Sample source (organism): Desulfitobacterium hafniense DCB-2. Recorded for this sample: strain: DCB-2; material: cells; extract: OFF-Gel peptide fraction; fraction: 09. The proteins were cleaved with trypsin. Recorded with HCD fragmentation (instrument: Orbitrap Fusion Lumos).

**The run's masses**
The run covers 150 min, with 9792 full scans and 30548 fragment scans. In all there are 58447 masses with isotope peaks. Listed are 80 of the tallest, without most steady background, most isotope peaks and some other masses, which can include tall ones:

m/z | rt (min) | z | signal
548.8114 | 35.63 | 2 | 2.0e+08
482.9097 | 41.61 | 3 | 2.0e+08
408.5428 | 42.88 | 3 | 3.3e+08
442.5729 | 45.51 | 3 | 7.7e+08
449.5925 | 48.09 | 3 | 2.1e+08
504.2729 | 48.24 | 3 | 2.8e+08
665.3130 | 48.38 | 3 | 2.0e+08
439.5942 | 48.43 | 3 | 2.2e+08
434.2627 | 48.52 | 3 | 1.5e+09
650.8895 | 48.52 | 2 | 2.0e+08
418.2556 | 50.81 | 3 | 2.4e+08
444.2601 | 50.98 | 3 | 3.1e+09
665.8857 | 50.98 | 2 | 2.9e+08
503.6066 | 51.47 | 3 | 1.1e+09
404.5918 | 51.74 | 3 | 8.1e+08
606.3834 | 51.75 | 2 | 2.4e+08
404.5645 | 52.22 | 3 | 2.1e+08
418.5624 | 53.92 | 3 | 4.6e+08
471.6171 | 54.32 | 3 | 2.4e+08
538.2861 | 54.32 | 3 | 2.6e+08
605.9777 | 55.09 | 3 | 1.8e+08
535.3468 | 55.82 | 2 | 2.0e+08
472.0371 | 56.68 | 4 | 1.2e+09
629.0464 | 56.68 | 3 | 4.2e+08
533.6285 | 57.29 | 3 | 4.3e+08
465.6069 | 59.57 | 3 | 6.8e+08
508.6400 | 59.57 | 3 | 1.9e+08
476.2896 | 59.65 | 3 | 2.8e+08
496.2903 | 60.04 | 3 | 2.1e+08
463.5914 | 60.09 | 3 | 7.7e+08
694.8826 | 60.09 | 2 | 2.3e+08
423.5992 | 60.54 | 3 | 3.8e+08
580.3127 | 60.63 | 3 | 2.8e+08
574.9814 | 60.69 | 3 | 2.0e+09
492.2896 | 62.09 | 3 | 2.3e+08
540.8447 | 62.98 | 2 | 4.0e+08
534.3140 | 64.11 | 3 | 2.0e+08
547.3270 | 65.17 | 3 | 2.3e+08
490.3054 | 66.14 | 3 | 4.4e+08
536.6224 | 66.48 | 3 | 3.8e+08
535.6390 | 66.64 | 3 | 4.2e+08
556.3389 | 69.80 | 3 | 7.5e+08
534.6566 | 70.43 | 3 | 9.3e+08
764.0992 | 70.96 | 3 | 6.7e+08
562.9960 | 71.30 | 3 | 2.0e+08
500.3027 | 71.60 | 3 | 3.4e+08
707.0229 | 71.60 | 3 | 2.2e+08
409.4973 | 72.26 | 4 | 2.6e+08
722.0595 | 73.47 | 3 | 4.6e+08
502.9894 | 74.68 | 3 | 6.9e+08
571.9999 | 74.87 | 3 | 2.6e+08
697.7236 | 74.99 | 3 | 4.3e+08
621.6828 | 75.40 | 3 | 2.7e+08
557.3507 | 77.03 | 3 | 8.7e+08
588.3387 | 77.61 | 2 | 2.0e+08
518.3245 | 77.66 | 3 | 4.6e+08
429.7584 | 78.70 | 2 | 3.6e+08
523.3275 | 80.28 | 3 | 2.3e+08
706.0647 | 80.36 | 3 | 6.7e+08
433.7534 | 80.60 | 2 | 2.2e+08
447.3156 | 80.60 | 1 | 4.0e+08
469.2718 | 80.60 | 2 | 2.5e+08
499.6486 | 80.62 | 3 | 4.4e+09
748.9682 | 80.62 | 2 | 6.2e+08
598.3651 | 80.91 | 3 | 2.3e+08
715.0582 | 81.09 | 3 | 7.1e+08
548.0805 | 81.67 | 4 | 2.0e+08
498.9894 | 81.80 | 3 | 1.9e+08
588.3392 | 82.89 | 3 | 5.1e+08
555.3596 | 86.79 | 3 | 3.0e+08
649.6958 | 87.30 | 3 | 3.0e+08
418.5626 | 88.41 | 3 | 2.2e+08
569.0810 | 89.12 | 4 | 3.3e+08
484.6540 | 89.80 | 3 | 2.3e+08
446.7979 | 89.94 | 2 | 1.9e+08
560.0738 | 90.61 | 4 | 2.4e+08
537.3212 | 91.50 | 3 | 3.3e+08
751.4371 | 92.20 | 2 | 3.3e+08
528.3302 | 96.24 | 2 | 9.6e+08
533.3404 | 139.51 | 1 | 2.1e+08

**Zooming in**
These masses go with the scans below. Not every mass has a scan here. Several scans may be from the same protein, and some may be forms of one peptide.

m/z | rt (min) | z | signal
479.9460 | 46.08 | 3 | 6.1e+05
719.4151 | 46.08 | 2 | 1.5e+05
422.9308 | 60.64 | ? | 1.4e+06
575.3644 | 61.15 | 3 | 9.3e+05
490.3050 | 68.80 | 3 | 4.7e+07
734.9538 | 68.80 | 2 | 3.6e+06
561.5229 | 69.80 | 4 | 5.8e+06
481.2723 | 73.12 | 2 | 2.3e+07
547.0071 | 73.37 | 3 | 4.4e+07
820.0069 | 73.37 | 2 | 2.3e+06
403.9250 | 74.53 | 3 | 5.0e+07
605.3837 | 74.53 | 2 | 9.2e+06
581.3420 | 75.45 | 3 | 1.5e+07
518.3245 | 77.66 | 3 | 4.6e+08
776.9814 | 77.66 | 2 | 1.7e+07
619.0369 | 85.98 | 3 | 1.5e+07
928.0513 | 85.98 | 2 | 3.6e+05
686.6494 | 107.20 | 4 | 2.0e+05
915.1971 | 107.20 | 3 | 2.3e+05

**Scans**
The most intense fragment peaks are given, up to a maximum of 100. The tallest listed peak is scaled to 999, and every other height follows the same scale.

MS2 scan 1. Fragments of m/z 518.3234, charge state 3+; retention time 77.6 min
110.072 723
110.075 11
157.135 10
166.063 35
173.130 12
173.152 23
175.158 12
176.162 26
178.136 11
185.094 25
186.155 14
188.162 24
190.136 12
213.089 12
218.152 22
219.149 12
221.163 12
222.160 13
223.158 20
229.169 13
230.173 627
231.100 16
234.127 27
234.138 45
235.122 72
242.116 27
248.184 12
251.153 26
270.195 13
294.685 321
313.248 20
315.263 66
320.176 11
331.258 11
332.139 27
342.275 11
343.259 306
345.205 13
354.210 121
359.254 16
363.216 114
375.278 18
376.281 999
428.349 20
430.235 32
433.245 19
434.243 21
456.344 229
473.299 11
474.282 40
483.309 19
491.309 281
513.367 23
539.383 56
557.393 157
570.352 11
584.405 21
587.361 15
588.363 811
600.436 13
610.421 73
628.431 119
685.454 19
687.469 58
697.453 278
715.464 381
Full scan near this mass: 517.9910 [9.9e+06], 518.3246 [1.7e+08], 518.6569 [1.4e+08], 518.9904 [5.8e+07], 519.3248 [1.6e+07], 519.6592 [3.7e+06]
Call: (tmt)-IITASIHPDK(tmt) (0.99)
Source protein: Polyribonucleotide nucleotidyltransferase (pnp, B8FR00)
Interpreted peaks:
  376.281 y1
  491.309 y2
  588.363 y3
  294.685 y3++
  363.216 y4++
  343.259 b1
  456.344 b2
  557.393 b3
  628.431 b4
  715.464 b5
  483.309 b7++
  359.254 y1-NH3
  473.299 y2-H2O
  474.282 y2-NH3
  570.352 y3-H2O
  354.210 y4-H2O++
  539.383 b3-H2O
  610.421 b4-H2O
  697.453 b5-H2O
  315.263 a1
  428.349 a2
  600.436 a4
  687.469 a5
  185.094 int(PD-CO)
  213.089 int(PD)
  223.158 int(IH-CO)
  235.122 int(HP)
  251.153 int(IH)
  110.072 immonium H
  230.173 tag ion

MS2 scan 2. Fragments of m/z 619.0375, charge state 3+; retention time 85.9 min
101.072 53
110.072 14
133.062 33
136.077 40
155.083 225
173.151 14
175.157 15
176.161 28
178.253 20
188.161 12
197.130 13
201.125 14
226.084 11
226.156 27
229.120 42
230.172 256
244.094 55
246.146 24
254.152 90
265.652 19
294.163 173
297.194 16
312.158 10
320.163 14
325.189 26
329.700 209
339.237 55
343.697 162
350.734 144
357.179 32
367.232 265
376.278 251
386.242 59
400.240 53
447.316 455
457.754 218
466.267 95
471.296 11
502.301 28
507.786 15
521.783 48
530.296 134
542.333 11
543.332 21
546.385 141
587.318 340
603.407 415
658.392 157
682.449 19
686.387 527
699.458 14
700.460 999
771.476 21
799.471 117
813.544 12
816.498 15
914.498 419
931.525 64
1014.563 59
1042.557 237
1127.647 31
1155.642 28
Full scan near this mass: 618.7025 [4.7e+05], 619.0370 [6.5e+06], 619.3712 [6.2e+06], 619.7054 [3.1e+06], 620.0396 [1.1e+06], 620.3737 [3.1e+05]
Call: (tmt)-HYGVIDQIPGVAK(tmt) (0.99)
Source protein: Extracellular solute-binding protein family 3 (Dhaf_2296, B8FT93)
Interpreted peaks:
  376.278 y1
  447.316 y2
  546.385 y3
  603.407 y4
  700.460 y5
  350.734 y5++
  813.544 y6
  367.232 b1
  530.296 b2
  265.652 b2++
  587.318 b3
  294.163 b3++
  686.387 b4
  343.697 b4++
  799.471 b5
  400.240 b5++
  914.498 b6
  457.754 b6++
  1042.557 b7
  521.783 b7++
  1155.642 b8
  339.237 a1
  502.301 a2
  658.392 a4
  771.476 a5
  1014.563 a7
  1127.647 a8
  155.083 int(PG)
  201.125 int(ID-CO)
  229.120 int(ID)
  244.094 int(DQ)
  254.152 int(PGV)
  320.163 int(YGV)
  325.189 int(PGVA)
  357.179 int(IDQ)
  101.072 immonium Q
  110.072 immonium H
  136.077 immonium Y
  230.172 tag ion

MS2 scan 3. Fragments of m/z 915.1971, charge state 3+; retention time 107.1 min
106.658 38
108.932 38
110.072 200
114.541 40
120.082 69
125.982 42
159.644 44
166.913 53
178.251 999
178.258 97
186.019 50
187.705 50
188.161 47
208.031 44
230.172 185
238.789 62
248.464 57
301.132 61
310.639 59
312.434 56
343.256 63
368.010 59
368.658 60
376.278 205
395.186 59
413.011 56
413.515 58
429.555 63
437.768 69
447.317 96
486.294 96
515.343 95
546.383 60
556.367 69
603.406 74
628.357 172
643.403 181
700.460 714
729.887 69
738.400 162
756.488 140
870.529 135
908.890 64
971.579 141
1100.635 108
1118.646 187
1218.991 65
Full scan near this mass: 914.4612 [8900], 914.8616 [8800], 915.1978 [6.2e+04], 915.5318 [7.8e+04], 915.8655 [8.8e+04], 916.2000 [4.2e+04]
Against scan 2, the neutral mass is about 888.48 Da heavier. Shared peaks include that scan's y1, y2, y3, y4 and y5. Shifted by that mass, divided by the ion's charge: scan 2's b3++ to 738.400 (b11++ here).
Call: (tmt)-ITAQLNTFHYGVIDQIPGVAK(tmt) (0.99)
Source protein: Extracellular solute-binding protein family 3 (Dhaf_2296, B8FT93)
Interpreted peaks:
  376.278 y1
  447.317 y2
  546.383 y3
  603.406 y4
  700.460 y5
  343.256 b1
  515.343 b3
  643.403 b4
  756.488 b5
  870.529 b6
  971.579 b7
  1118.646 b8
  628.357 b9++
  738.400 b11++
  1100.635 b8-H2O
  729.887 b11-NH3++
  301.132 int(HY)
  110.072 immonium H
  120.082 immonium F
  230.172 tag ion

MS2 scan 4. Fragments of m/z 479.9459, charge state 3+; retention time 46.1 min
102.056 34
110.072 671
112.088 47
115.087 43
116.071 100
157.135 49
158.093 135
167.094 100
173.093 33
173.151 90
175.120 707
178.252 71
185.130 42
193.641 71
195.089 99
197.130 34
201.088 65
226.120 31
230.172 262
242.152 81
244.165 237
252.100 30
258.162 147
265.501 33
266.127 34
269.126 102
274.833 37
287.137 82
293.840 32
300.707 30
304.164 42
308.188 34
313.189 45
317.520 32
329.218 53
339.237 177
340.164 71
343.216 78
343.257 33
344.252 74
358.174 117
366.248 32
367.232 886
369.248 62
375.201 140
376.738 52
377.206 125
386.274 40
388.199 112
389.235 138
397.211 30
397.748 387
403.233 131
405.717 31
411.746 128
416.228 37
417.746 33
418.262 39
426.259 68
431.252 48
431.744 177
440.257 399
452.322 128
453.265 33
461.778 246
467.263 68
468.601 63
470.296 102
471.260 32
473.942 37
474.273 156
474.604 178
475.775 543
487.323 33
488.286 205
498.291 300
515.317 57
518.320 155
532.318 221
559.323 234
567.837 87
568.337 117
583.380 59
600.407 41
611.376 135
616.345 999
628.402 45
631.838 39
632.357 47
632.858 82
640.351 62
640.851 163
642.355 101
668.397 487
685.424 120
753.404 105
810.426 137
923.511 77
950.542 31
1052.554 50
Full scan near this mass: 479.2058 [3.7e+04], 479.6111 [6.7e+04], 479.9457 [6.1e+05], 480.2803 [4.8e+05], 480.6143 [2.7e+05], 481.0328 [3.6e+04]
Call: (tmt)-REIGHGALAER (0.99)
Source protein: Polyribonucleotide nucleotidyltransferase (pnp, B8FR00)
Interpreted peaks:
  175.120 y1
  304.164 y2
  375.201 y3
  488.286 y4
  559.323 y5
  616.345 y6
  753.404 y7
  377.206 y7++
  810.426 y8
  405.717 y8++
  923.511 y9
  1052.554 y10
  386.274 b1
  193.641 b1++
  515.317 b2
  258.162 b2++
  628.402 b3
  685.424 b4
  343.216 b4++
  411.746 b5++
  440.257 b6++
  950.542 b7
  475.775 b7++
  532.318 b8++
  567.837 b9++
  632.357 b10++
  158.093 y1-NH3
  287.137 y2-NH3
  358.174 y3-NH3
  471.260 y4-NH3
  498.291 b2-NH3
  611.376 b3-NH3
  668.397 b4-NH3
  403.233 b5-NH3++
  431.252 b6-H2O++
  431.744 b6-NH3++
  467.263 b7-NH3++
  487.323 a2
  600.407 a3
  473.942 precursor-H2O+++
  474.273 precursor-NH3+++
  157.135 int(AL-CO)
  167.094 int(GH-CO)
  173.093 int(AE-CO)
  185.130 int(AL)
  195.089 int(GH)
  201.088 int(AE)
  242.152 int(GAL)
  266.127 int(HGA)
  313.189 int(GALA)
  102.056 immonium E
  110.072 immonium H
  112.088 immonium R-NH3
  230.172 tag ion
  474.604 precursor-NH3+++ isotope
  568.337 b9++ isotope

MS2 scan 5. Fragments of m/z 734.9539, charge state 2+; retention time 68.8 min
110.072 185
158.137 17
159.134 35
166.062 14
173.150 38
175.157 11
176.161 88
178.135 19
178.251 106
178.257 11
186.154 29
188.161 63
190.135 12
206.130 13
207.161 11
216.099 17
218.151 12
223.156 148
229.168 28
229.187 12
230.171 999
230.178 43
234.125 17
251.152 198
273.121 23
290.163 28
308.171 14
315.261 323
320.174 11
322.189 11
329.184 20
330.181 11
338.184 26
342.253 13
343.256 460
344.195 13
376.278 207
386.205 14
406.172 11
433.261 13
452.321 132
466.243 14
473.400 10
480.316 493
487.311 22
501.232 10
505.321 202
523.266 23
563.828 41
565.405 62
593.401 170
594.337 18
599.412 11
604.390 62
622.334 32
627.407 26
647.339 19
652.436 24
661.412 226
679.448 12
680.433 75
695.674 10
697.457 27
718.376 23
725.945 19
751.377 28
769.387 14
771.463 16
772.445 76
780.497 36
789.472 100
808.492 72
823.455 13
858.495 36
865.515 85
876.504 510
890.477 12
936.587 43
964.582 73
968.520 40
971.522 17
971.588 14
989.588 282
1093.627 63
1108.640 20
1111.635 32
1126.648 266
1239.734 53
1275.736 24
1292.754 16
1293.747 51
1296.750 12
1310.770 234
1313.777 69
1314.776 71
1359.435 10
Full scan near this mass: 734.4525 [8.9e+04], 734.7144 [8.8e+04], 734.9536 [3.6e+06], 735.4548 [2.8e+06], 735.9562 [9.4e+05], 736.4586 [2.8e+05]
Call: (tmt)-IHLSQGVEK(tmt) (0.99)
Source protein: Phospho-2-dehydro-3-deoxyheptonate aldolase (Dhaf_3394, B8FPI0)
Interpreted peaks:
  376.278 y1
  505.321 y2
  604.390 y3
  661.412 y4
  789.472 y5
  876.504 y6
  989.588 y7
  1126.648 y8
  563.828 y8++
  343.256 b1
  480.316 b2
  593.401 b3
  680.433 b4
  808.492 b5
  865.515 b6
  433.261 b6++
  964.582 b7
  1093.627 b8
  487.311 y2-H2O
  771.463 y5-H2O
  772.445 y5-NH3
  858.495 y6-H2O
  1108.640 y8-H2O
  315.261 a1
  452.321 a2
  565.405 a3
  652.436 a4
  780.497 a5
  936.587 a7
  725.945 precursor-H2O++
  216.099 int(SQ)
  223.156 int(HL-CO)
  251.152 int(HL)
  273.121 int(SQG)
  320.174 int(HLS-H2O)
  329.184 int(LSQ)
  338.184 int(HLS)
  386.205 int(LSQG)
  466.243 int(HLSQ)
  110.072 immonium H
  230.171 tag ion

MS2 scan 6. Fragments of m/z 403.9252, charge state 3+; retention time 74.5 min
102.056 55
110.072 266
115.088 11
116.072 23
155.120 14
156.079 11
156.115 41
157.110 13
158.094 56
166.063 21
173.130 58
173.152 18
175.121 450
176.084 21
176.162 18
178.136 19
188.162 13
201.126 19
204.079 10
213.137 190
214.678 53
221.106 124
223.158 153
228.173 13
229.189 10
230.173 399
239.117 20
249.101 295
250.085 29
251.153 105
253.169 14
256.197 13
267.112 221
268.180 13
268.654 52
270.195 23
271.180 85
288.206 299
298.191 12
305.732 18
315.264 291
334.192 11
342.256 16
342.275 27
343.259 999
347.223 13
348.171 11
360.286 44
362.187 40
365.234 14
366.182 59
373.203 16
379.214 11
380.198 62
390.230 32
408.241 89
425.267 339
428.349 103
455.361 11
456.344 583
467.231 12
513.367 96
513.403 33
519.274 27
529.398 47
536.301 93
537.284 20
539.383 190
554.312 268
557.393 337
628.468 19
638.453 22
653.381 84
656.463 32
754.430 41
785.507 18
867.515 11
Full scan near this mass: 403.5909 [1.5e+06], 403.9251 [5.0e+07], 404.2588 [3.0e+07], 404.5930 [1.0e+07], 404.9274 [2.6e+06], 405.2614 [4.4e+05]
Call: (tmt)-LITVEHIR (0.99)
Source protein: Polyribonucleotide nucleotidyltransferase (pnp, B8FR00)
Interpreted peaks:
  175.121 y1
  288.206 y2
  425.267 y3
  213.137 y3++
  554.312 y4
  653.381 y5
  754.430 y6
  867.515 y7
  343.259 b1
  456.344 b2
  557.393 b3
  656.463 b4
  785.507 b5
  157.110 y1-H2O
  158.094 y1-NH3
  270.195 y2-H2O
  271.180 y2-NH3
  408.241 y3-NH3
  536.301 y4-H2O
  537.284 y4-NH3
  268.654 y4-H2O++
  539.383 b3-H2O
  638.453 b4-H2O
  315.264 a1
  428.349 a2
  529.398 a3
  628.468 a4
  173.130 int(TV-CO)
  201.126 int(TV)
  223.158 int(HI-CO)
  239.117 int(EH-CO)
  249.101 int(EH-H2O)
  251.153 int(HI)
  267.112 int(EH)
  348.171 int(VEH-H2O)
  362.187 int(EHI-H2O)
  366.182 int(VEH)
  380.198 int(EHI)
  467.231 int(TVEH)
  102.056 immonium E
  110.072 immonium H
  230.173 tag ion

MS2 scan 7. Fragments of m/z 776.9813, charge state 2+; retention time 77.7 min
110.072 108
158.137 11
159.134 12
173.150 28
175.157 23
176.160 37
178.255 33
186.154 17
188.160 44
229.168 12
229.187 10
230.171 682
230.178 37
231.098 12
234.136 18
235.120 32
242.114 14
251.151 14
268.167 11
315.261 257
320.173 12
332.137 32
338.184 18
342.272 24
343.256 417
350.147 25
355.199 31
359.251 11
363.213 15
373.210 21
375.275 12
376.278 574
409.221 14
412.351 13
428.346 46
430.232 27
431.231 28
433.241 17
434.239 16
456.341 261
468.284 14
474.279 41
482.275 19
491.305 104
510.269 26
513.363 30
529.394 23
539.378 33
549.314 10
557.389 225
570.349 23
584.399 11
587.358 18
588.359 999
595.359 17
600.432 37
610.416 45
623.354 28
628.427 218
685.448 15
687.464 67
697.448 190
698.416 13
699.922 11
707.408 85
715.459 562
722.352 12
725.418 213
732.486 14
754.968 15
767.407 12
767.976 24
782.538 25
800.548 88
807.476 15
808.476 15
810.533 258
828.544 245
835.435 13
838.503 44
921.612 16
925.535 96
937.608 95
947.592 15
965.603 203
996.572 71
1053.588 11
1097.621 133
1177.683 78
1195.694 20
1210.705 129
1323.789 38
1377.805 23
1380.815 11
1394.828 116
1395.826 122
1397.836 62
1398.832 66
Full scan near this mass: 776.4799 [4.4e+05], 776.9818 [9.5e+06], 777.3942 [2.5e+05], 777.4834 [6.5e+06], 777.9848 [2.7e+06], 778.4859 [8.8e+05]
Same neutral mass as scan 1, in a different charge state and at about the same time. Shared peaks include scan 1's b1, b2, b3, b4, b5, y1, y2 and y3.
Call: (tmt)-IITASIHPDK(tmt) (0.99)
Source protein: Polyribonucleotide nucleotidyltransferase (pnp, B8FR00)
Interpreted peaks:
  376.278 y1
  491.305 y2
  588.359 y3
  725.418 y4
  838.503 y5
  925.535 y6
  996.572 y7
  1097.621 y8
  549.314 y8++
  1210.705 y9
  343.256 b1
  456.341 b2
  557.389 b3
  628.427 b4
  715.459 b5
  828.544 b6
  965.603 b7
  1177.683 b9
  359.251 y1-NH3
  474.279 y2-NH3
  570.349 y3-H2O
  707.408 y4-H2O
  539.378 b3-H2O
  610.416 b4-H2O
  697.448 b5-H2O
  810.533 b6-H2O
  947.592 b7-H2O
  315.261 a1
  428.346 a2
  529.394 a3
  600.432 a4
  687.464 a5
  800.548 a6
  937.608 a7
  767.976 precursor-H2O++
  235.120 int(HP)
  251.151 int(IH)
  320.173 int(SIH-H2O)
  338.184 int(SIH)
  350.147 int(HPD)
  373.210 int(ITAS)
  409.221 int(ASIH)
  110.072 immonium H
  230.171 tag ion

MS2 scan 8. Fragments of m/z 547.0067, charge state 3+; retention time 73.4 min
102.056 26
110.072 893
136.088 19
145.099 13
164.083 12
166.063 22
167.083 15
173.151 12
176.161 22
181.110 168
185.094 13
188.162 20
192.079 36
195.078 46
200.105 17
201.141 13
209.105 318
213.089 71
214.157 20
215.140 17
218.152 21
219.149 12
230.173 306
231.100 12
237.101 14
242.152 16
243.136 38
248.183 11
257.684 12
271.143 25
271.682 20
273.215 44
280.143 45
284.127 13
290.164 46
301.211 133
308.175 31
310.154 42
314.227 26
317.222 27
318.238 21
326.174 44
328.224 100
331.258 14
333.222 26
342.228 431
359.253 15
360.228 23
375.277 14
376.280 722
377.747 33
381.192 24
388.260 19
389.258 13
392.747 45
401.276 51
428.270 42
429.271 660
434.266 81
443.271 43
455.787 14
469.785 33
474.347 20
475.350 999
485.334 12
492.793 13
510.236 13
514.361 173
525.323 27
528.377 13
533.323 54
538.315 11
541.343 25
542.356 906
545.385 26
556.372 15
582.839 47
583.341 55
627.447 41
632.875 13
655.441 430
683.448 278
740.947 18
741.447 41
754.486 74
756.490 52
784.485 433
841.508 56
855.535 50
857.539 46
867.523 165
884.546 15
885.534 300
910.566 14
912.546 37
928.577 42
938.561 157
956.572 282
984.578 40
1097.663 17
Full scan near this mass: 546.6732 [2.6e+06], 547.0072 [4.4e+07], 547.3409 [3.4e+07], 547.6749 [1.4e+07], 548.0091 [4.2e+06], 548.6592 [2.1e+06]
Call: (tmt)-AQIIETAHAVK(tmt) (0.99)
Source protein: Phospho-2-dehydro-3-deoxyheptonate aldolase (Dhaf_3394, B8FPI0)
Interpreted peaks:
  376.280 y1
  475.350 y2
  683.448 y4
  342.228 y4++
  754.486 y5
  377.747 y5++
  855.535 y6
  428.270 y6++
  984.578 y7
  492.793 y7++
  1097.663 y8
  301.211 b1
  429.271 b2
  542.356 b3
  655.441 b4
  784.485 b5
  885.534 b6
  956.572 b7
  582.839 b9++
  359.253 y1-NH3
  528.377 y3-H2O
  867.523 b6-H2O
  938.561 b7-H2O
  538.315 b8-H2O++
  273.215 a1
  401.276 a2
  514.361 a3
  627.447 a4
  756.490 a5
  857.539 a6
  928.577 a7
  181.110 int(AH-CO)
  209.105 int(AH)
  213.089 int(ET-H2O)
  214.157 int(QI-CO)
  215.140 int(IE-CO)
  231.100 int(ET)
  242.152 int(QI)
  243.136 int(IE)
  280.143 int(AHA)
  308.175 int(HAV)
  310.154 int(TAH)
  381.192 int(TAHA)
  102.056 immonium E
  110.072 immonium H
  230.173 tag ion
  583.341 b9++ isotope

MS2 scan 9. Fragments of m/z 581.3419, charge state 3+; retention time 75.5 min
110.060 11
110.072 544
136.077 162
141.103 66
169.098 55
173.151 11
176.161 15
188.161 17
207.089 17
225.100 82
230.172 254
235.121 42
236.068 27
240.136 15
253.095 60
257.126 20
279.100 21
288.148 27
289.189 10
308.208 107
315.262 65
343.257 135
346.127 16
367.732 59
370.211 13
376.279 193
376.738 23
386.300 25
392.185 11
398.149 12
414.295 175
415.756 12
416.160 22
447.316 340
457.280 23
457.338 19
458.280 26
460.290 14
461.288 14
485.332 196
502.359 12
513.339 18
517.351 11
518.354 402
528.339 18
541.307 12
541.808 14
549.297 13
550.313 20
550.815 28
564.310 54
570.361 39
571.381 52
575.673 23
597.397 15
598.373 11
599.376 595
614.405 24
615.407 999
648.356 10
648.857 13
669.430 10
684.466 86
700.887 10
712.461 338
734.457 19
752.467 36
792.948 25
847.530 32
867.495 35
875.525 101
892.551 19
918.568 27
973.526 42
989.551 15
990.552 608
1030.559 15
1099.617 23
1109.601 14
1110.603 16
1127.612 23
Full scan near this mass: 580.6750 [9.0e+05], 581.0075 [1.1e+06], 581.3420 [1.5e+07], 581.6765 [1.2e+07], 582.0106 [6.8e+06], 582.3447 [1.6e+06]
Call: (tmt)-LAANLYDHPAAK(tmt) (0.99)
Source protein: UDP-N-acetylmuramoyl-L-alanyl-D-glutamate--2,6-diaminopimelate ligase (murE, B8FT61)
Interpreted peaks:
  376.279 y1
  447.316 y2
  518.354 y3
  615.407 y4
  308.208 y4++
  752.467 y5
  376.738 y5++
  867.495 y6
  1030.559 y7
  343.257 b1
  414.295 b2
  485.332 b3
  599.376 b4
  712.461 b5
  875.525 b6
  990.552 b7
  1127.612 b8
  564.310 b8++
  648.356 b10++
  597.397 y4-H2O
  973.526 b7-NH3
  1109.601 b8-H2O
  315.262 a1
  386.300 a2
  457.338 a3
  571.381 a4
  684.466 a5
  847.530 a6
  1099.617 a8
  575.673 precursor-NH3+++
  141.103 int(PA-CO)
  169.098 int(PA)
  225.100 int(DH-CO)
  235.121 int(HP)
  240.136 int(PAA)
  253.095 int(DH)
  257.126 int(AAN)
  279.100 int(YD)
  370.211 int(AANL)
  392.185 int(LYD)
  416.160 int(YDH)
  110.072 immonium H
  136.077 immonium Y
  230.172 tag ion
  648.857 b10++ isotope
  1110.603 b8-H2O isotope

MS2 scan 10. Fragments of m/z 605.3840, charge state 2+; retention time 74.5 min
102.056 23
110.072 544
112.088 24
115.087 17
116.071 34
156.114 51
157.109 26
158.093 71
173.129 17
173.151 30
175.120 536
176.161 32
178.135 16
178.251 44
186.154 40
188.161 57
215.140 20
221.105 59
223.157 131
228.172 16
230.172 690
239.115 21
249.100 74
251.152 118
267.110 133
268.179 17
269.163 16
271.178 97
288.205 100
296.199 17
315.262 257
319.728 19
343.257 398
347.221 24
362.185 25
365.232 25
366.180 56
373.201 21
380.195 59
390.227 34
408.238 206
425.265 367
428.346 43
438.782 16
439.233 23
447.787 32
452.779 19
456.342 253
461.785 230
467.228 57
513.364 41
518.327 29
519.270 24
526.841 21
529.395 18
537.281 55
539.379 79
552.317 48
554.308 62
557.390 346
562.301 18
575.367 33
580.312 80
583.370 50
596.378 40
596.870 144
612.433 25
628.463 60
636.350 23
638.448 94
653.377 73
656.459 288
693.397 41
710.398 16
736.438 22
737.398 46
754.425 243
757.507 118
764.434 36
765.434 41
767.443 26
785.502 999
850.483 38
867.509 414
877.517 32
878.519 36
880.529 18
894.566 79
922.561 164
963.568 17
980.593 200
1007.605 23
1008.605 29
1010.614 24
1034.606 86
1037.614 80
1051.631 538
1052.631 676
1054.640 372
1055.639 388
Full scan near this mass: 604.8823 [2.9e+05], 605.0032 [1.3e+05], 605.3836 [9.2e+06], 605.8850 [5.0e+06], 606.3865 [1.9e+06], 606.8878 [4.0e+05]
The same neutral mass as scan 6, in a different charge state and at about the same time. Recurring here: that scan's b5, y1, y2, y3, y4, y5, y6 and y7.
Call: (tmt)-LITVEHIR (0.99)
Source protein: Polyribonucleotide nucleotidyltransferase (pnp, B8FR00)
Interpreted peaks:
  175.120 y1
  288.205 y2
  425.265 y3
  554.308 y4
  653.377 y5
  754.425 y6
  867.509 y7
  343.257 b1
  456.342 b2
  557.390 b3
  656.459 b4
  785.502 b5
  922.561 b6
  461.785 b6++
  518.327 b7++
  157.109 y1-H2O
  158.093 y1-NH3
  271.178 y2-NH3
  408.238 y3-NH3
  537.281 y4-NH3
  636.350 y5-NH3
  737.398 y6-NH3
  850.483 y7-NH3
  539.379 b3-H2O
  638.448 b4-H2O
  452.779 b6-H2O++
  315.262 a1
  428.346 a2
  529.395 a3
  628.463 a4
  757.507 a5
  894.566 a6
  596.378 precursor-H2O++
  596.870 precursor-NH3++
  215.140 int(IT)
  223.157 int(HI-CO)
  239.115 int(EH-CO)
  249.100 int(EH-H2O)
  251.152 int(HI)
  267.110 int(EH)
  362.185 int(EHI-H2O)
  366.180 int(VEH)
  380.195 int(EHI)
  467.228 int(TVEH)
  102.056 immonium E
  110.072 immonium H
  112.088 immonium R-NH3
  230.172 tag ion

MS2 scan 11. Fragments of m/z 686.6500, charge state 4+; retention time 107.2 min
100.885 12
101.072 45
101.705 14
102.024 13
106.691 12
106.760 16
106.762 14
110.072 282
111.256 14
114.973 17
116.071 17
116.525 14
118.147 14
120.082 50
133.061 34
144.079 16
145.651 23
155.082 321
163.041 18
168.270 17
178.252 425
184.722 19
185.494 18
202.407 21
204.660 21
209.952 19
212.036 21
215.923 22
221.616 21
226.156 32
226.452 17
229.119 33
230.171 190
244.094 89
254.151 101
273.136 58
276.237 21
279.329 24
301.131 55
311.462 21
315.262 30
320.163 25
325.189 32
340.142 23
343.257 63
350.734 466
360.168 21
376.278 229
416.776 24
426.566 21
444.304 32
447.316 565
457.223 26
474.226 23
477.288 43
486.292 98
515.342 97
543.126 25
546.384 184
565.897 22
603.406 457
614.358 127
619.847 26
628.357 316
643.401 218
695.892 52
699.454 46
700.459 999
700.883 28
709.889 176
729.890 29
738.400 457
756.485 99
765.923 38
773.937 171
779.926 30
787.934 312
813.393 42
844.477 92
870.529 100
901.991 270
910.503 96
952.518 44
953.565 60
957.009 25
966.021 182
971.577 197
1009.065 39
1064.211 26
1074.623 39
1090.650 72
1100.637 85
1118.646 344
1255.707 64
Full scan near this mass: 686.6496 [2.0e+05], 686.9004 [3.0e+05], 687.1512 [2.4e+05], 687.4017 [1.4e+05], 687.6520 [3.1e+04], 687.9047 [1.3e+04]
Same neutral mass as scan 3, in a different charge state and at about the same time. Shared peaks include scan 3's b8, b9++, b11++, y1, y2, y3, y4 and y5.
Call: (tmt)-ITAQLNTFHYGVIDQIPGVAK(tmt) (0.99)
Source protein: Extracellular solute-binding protein family 3 (Dhaf_2296, B8FT93)
Interpreted peaks:
  376.278 y1
  447.316 y2
  546.384 y3
  603.406 y4
  700.459 y5
  350.734 y5++
  343.257 b1
  444.304 b2
  515.342 b3
  643.401 b4
  756.485 b5
  870.529 b6
  971.577 b7
  1118.646 b8
  1255.707 b9
  628.357 b9++
  709.889 b10++
  738.400 b11++
  787.934 b12++
  844.477 b13++
  901.991 b14++
  966.021 b15++
  953.565 b7-H2O
  1100.637 b8-H2O
  619.847 b9-NH3++
  700.883 b10-H2O++
  729.890 b11-NH3++
  957.009 b15-H2O++
  315.262 a1
  1090.650 a8
  155.082 int(PG)
  229.119 int(ID)
  244.094 int(DQ)
  254.151 int(PGV)
  273.136 int(HY-CO)
  301.131 int(HY)
  320.163 int(YGV)
  325.189 int(PGVA)
  457.223 int(HYGV)
  101.072 immonium Q
  110.072 immonium H
  120.082 immonium F
  230.171 tag ion

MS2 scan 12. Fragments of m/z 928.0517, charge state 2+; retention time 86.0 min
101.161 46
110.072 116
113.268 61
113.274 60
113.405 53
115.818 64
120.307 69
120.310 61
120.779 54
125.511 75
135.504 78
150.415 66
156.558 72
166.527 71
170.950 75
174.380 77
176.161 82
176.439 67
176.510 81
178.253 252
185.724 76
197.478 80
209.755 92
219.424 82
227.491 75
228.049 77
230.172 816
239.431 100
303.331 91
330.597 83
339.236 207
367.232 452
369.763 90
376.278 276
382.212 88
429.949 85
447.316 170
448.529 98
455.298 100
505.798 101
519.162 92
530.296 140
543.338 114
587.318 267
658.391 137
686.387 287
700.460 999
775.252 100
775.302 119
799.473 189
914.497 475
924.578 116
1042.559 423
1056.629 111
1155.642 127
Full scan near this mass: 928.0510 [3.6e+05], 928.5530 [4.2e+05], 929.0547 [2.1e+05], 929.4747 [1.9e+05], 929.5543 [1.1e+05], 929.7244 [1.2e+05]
Same neutral mass as scan 2, at another charge and at about the same time. The peaks in common include that scan's b4, b5, b6, b7, b8, y1, y2 and y5.
Call: (tmt)-HYGVIDQIPGVAK(tmt) (0.99)
Source protein: Extracellular solute-binding protein family 3 (Dhaf_2296, B8FT93)
Interpreted peaks:
  376.278 y1
  447.316 y2
  700.460 y5
  1056.629 y8
  367.232 b1
  530.296 b2
  587.318 b3
  686.387 b4
  799.473 b5
  914.497 b6
  1042.559 b7
  1155.642 b8
  924.578 y7-NH3
  339.236 a1
  658.391 a4
  110.072 immonium H
  230.172 tag ion

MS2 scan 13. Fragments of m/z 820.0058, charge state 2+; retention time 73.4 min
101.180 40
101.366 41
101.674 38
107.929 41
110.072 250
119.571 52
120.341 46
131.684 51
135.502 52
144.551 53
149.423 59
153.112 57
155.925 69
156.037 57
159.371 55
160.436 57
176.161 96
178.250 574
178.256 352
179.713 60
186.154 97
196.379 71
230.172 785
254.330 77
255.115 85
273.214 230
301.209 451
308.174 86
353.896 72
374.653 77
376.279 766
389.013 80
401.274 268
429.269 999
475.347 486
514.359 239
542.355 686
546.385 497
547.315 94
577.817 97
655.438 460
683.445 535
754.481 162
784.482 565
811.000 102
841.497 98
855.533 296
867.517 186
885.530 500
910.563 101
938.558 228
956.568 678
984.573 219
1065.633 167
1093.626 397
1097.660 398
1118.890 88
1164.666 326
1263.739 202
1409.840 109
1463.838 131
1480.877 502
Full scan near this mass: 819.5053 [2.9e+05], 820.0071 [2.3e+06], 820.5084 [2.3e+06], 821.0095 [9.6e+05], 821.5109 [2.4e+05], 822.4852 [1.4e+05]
Same neutral mass as scan 8, in a different charge state and at about the same time. Shared peaks include scan 8's b7, y1, y2, y4, y5, y6, y7 and y8.
Call: (tmt)-AQIIETAHAVK(tmt) (0.99)
Source protein: Phospho-2-dehydro-3-deoxyheptonate aldolase (Dhaf_3394, B8FPI0)
Interpreted peaks:
  376.279 y1
  475.347 y2
  546.385 y3
  683.445 y4
  754.481 y5
  855.533 y6
  984.573 y7
  1097.660 y8
  301.209 b1
  429.269 b2
  542.355 b3
  655.438 b4
  784.482 b5
  885.530 b6
  956.568 b7
  1093.626 b8
  547.315 b8++
  1164.666 b9
  1263.739 b10
  867.517 b6-H2O
  938.558 b7-H2O
  273.214 a1
  401.274 a2
  514.359 a3
  1065.633 a8
  811.000 precursor-H2O++
  308.174 int(HAV)
  110.072 immonium H
  230.172 tag ion

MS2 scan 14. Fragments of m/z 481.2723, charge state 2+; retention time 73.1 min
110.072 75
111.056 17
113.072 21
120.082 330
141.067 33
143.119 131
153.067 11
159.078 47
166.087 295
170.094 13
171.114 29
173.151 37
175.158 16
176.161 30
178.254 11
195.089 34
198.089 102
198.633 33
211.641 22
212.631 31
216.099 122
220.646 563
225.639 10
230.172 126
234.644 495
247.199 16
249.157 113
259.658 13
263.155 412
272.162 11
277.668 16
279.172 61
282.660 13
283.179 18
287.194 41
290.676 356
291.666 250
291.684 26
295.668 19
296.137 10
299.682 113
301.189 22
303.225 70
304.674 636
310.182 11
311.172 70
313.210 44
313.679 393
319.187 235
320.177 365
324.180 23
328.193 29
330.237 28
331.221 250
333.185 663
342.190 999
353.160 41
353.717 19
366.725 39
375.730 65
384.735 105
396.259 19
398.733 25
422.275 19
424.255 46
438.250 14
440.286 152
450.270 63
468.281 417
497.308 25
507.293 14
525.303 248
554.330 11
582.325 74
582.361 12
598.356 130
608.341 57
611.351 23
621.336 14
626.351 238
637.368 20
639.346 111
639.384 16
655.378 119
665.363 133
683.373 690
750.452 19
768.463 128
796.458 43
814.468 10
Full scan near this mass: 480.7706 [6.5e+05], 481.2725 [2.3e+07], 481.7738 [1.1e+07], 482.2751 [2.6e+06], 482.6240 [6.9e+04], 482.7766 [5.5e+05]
Call: (tmt)-THGTGLF (0.98)
Source protein: Polyribonucleotide nucleotidyltransferase (pnp, B8FR00)
Interpreted peaks:
  166.087 y1
  279.172 y2
  331.221 b1
  468.281 b2
  525.303 b3
  626.351 b4
  313.679 b4++
  683.373 b5
  342.190 b5++
  796.458 b6
  398.733 b6++
  450.270 b2-H2O
  507.293 b3-H2O
  608.341 b4-H2O
  304.674 b4-H2O++
  665.363 b5-H2O
  333.185 b5-H2O++
  303.225 a1
  440.286 a2
  497.308 a3
  598.356 a4
  655.378 a5
  768.463 a6
  141.067 int(GT-H2O)
  143.119 int(GL-CO)
  159.078 int(GT)
  171.114 int(GL)
  195.089 int(HG)
  198.089 int(GTG-H2O)
  216.099 int(GTG)
  272.162 int(TGL)
  296.137 int(HGT)
  353.160 int(HGTG)
  110.072 immonium H
  120.082 immonium F
  230.172 tag ion

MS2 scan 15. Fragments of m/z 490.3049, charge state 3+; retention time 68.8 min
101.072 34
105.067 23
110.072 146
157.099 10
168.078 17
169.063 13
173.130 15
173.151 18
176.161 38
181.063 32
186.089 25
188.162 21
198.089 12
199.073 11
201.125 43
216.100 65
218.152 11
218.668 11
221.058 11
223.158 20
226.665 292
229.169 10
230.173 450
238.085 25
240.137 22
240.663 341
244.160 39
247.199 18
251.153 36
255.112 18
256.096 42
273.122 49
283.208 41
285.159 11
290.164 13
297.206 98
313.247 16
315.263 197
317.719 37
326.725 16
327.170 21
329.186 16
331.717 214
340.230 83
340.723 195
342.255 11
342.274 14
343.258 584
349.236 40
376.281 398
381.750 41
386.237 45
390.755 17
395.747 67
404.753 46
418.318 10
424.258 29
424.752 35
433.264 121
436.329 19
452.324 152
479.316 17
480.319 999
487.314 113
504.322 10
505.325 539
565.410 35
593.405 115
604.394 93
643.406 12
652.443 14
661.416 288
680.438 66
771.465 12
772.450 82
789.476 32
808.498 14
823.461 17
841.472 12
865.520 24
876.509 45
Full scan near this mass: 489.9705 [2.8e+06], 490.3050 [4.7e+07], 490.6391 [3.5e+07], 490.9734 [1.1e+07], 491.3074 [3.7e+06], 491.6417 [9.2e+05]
The same neutral mass as scan 5, at another charge and at about the same time. The peaks in common include that scan's b6, b6++, y1, y2, y3, y4, y5 and y6.
Call: (tmt)-IHLSQGVEK(tmt) (0.99)
Source protein: Phospho-2-dehydro-3-deoxyheptonate aldolase (Dhaf_3394, B8FPI0)
Interpreted peaks:
  376.281 y1
  505.325 y2
  604.394 y3
  661.416 y4
  789.476 y5
  876.509 y6
  343.258 b1
  480.319 b2
  240.663 b2++
  593.405 b3
  297.206 b3++
  680.438 b4
  340.723 b4++
  808.498 b5
  404.753 b5++
  865.520 b6
  433.264 b6++
  487.314 y2-H2O
  244.160 y2-H2O++
  643.406 y4-H2O
  771.465 y5-H2O
  772.450 y5-NH3
  386.237 y5-H2O++
  331.717 b4-H2O++
  395.747 b5-H2O++
  424.258 b6-H2O++
  424.752 b6-NH3++
  315.263 a1
  452.324 a2
  565.410 a3
  652.443 a4
  157.099 int(GV)
  173.130 int(LS-CO)
  186.089 int(QG)
  198.089 int(SQ-H2O)
  201.125 int(LS)
  216.100 int(SQ)
  223.158 int(HL-CO)
  251.153 int(HL)
  255.112 int(SQG-H2O)
  273.122 int(SQG)
  285.159 int(QGV)
  329.186 int(LSQ)
  101.072 immonium Q
  110.072 immonium H
  230.173 tag ion

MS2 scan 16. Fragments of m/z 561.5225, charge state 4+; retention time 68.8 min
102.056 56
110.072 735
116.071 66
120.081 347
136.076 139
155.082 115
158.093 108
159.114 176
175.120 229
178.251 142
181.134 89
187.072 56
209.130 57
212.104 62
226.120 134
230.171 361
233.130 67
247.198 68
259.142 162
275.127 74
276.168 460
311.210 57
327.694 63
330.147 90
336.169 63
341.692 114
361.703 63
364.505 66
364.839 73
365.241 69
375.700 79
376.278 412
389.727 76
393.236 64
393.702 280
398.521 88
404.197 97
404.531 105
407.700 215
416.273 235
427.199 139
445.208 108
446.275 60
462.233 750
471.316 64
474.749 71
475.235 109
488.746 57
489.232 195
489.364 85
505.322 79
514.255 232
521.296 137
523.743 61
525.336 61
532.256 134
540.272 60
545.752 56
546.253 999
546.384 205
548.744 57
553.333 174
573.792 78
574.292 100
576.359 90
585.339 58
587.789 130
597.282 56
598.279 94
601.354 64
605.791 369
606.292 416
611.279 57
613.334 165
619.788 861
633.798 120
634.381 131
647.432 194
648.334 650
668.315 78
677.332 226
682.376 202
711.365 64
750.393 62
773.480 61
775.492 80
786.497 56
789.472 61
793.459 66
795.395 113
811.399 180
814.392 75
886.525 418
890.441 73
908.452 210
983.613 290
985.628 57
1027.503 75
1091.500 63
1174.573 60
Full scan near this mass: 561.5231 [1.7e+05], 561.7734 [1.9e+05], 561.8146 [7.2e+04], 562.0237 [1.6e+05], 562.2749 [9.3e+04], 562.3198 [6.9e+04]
Call: (tmt)-YM(ox)HHYNFPPYSVGETR (0.99)
Source protein: Polyribonucleotide nucleotidyltransferase (pnp, B8FR00)
Interpreted peaks:
  175.120 y1
  276.168 y2
  462.233 y4
  648.334 y6
  811.399 y7
  908.452 y8
  393.236 b1
  540.272 b2
  677.332 b3
  814.392 b4
  407.700 b4++
  489.232 b5++
  1091.500 b6
  546.253 b6++
  364.505 b6+++
  619.788 b7++
  668.315 b8++
  158.093 y1-NH3
  259.142 y2-NH3
  445.208 y4-NH3
  890.441 y8-H2O
  613.334 b3-CH4SO
  750.393 b4-CH4SO
  1027.503 b6-CH4SO
  1174.573 b7-CH4SO
  611.279 b7-NH3++
  365.241 a1
  187.072 int(GE)
  275.127 int(HH)
  102.056 immonium E
  110.072 immonium H
  120.081 immonium F
  136.076 immonium Y
  230.171 tag ion
  364.839 b6+++ isotope

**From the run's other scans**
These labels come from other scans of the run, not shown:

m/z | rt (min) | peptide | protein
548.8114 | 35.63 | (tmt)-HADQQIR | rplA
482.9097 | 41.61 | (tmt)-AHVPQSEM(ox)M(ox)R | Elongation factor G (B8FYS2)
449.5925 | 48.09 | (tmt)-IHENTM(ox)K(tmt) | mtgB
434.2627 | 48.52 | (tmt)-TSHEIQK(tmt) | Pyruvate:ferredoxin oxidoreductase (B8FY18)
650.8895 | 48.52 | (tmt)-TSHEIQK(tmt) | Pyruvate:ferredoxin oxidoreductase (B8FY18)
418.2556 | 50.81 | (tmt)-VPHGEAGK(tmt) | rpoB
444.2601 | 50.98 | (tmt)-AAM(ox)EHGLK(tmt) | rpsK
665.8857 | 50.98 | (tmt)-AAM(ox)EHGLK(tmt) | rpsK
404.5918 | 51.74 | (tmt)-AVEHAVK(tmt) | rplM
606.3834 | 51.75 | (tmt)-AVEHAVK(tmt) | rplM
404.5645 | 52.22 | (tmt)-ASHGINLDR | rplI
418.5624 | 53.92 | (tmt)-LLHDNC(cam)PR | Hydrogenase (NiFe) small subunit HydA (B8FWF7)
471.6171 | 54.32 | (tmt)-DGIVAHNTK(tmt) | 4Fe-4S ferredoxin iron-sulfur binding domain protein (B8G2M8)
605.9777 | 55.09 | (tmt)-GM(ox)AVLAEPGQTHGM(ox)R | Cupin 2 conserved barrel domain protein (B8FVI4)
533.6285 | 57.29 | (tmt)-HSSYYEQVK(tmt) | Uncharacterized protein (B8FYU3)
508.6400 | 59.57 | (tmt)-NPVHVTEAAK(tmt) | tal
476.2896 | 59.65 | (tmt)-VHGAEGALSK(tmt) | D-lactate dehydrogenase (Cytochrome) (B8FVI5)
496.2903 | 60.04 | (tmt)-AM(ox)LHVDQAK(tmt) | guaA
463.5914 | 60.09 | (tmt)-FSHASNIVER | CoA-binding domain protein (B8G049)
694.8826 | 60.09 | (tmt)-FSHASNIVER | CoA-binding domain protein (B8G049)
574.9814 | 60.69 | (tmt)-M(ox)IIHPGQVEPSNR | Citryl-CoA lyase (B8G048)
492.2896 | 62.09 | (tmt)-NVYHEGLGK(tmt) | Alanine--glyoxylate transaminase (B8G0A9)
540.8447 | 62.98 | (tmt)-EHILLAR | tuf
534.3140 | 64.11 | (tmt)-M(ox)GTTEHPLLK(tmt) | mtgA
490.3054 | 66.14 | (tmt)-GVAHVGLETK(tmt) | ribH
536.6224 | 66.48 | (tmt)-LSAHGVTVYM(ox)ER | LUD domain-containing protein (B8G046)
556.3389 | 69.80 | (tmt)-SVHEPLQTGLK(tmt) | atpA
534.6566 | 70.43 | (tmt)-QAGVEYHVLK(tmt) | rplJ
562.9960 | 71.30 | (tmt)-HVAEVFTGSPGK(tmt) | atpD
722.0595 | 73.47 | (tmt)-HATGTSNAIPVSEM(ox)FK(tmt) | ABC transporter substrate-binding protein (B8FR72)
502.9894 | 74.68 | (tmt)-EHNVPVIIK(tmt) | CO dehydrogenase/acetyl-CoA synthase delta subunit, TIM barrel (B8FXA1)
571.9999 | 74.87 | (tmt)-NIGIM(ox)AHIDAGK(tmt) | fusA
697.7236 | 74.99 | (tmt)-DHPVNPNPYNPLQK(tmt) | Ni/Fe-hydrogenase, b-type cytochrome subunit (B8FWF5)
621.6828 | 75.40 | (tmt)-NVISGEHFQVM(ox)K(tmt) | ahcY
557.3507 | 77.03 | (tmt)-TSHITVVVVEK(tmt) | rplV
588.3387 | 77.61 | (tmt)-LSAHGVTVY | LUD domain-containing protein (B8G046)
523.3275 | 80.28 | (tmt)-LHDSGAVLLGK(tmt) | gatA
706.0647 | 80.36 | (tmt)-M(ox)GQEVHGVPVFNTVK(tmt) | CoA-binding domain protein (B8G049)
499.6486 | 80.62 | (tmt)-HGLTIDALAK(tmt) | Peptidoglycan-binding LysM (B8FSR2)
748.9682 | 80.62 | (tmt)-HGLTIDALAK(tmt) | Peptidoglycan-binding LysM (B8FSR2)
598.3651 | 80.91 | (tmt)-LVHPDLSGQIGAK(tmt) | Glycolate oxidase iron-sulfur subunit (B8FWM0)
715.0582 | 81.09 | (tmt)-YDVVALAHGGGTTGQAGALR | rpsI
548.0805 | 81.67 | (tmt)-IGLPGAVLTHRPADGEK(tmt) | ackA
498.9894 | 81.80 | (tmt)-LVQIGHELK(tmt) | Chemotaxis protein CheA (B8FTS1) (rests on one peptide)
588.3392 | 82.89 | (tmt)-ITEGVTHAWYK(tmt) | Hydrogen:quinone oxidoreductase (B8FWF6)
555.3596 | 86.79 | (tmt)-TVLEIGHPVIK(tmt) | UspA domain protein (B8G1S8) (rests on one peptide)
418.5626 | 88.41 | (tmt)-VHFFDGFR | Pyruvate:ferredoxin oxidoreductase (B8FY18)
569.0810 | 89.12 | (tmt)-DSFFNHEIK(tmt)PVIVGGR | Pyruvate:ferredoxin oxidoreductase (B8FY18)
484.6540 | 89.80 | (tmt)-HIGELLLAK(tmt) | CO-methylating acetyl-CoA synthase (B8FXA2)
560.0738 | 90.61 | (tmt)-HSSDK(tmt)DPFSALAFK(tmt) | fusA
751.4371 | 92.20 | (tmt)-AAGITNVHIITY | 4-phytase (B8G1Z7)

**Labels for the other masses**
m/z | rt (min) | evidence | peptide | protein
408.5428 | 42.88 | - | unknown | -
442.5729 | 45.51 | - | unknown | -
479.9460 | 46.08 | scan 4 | (tmt)-REIGHGALAER | pnp
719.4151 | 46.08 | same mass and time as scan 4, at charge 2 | (tmt)-REIGHGALAER | pnp
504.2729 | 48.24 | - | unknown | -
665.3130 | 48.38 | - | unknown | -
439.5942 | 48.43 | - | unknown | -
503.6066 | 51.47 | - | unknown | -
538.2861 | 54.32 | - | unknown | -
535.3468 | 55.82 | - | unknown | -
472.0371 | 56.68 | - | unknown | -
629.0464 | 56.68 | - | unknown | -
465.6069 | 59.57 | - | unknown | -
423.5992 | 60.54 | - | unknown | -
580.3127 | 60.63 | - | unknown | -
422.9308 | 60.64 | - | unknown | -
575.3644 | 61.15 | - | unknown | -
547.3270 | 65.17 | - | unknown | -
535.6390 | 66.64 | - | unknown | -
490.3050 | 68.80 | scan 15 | (tmt)-IHLSQGVEK(tmt) | Phospho-2-dehydro-3-deoxyheptonate aldolase (B8FPI0)
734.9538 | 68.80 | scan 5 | (tmt)-IHLSQGVEK(tmt) | Phospho-2-dehydro-3-deoxyheptonate aldolase (B8FPI0)
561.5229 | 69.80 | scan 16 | (tmt)-YM(ox)HHYNFPPYSVGETR | pnp
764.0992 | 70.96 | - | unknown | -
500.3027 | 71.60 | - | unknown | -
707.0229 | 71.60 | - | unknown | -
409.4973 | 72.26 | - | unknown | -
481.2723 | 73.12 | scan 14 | (tmt)-THGTGLF | pnp
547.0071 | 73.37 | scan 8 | (tmt)-AQIIETAHAVK(tmt) | Phospho-2-dehydro-3-deoxyheptonate aldolase (B8FPI0)
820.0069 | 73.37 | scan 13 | (tmt)-AQIIETAHAVK(tmt) | Phospho-2-dehydro-3-deoxyheptonate aldolase (B8FPI0)
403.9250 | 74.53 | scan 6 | (tmt)-LITVEHIR | pnp
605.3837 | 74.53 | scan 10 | (tmt)-LITVEHIR | pnp
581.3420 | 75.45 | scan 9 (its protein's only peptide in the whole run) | (tmt)-LAANLYDHPAAK(tmt) | murE (rests on one peptide)
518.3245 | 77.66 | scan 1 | (tmt)-IITASIHPDK(tmt) | pnp
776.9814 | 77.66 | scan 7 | (tmt)-IITASIHPDK(tmt) | pnp
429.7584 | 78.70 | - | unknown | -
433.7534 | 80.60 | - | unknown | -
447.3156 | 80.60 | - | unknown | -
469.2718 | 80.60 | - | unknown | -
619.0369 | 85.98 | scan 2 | (tmt)-HYGVIDQIPGVAK(tmt) | Extracellular solute-binding protein family 3 (B8FT93)
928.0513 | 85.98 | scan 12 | (tmt)-HYGVIDQIPGVAK(tmt) | Extracellular solute-binding protein family 3 (B8FT93)
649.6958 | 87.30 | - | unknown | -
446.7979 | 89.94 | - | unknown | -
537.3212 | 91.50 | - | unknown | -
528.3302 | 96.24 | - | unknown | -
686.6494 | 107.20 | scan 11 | (tmt)-ITAQLNTFHYGVIDQIPGVAK(tmt) | Extracellular solute-binding protein family 3 (B8FT93)
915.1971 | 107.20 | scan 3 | (tmt)-ITAQLNTFHYGVIDQIPGVAK(tmt) | Extracellular solute-binding protein family 3 (B8FT93)
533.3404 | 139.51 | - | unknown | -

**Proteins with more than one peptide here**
- Scans 1, 4, 6, 7, 10, 14 and 16: 5 peptides of Polyribonucleotide nucleotidyltransferase (pnp, B8FR00). These scans cover residues 313-320, 342-348, 381-396, 404-414 and 560-569 of its 723 residues.
- Scans 2, 3, 11 and 12: 2 peptides of Extracellular solute-binding protein family 3 (Dhaf_2296, B8FT93). These scans cover residues 164-184 of its 282 residues.
- Scans 5, 8, 13 and 15: 2 peptides of Phospho-2-dehydro-3-deoxyheptonate aldolase (Dhaf_3394, B8FPI0). These scans cover residues 28-36 and 108-118 of its 342 residues.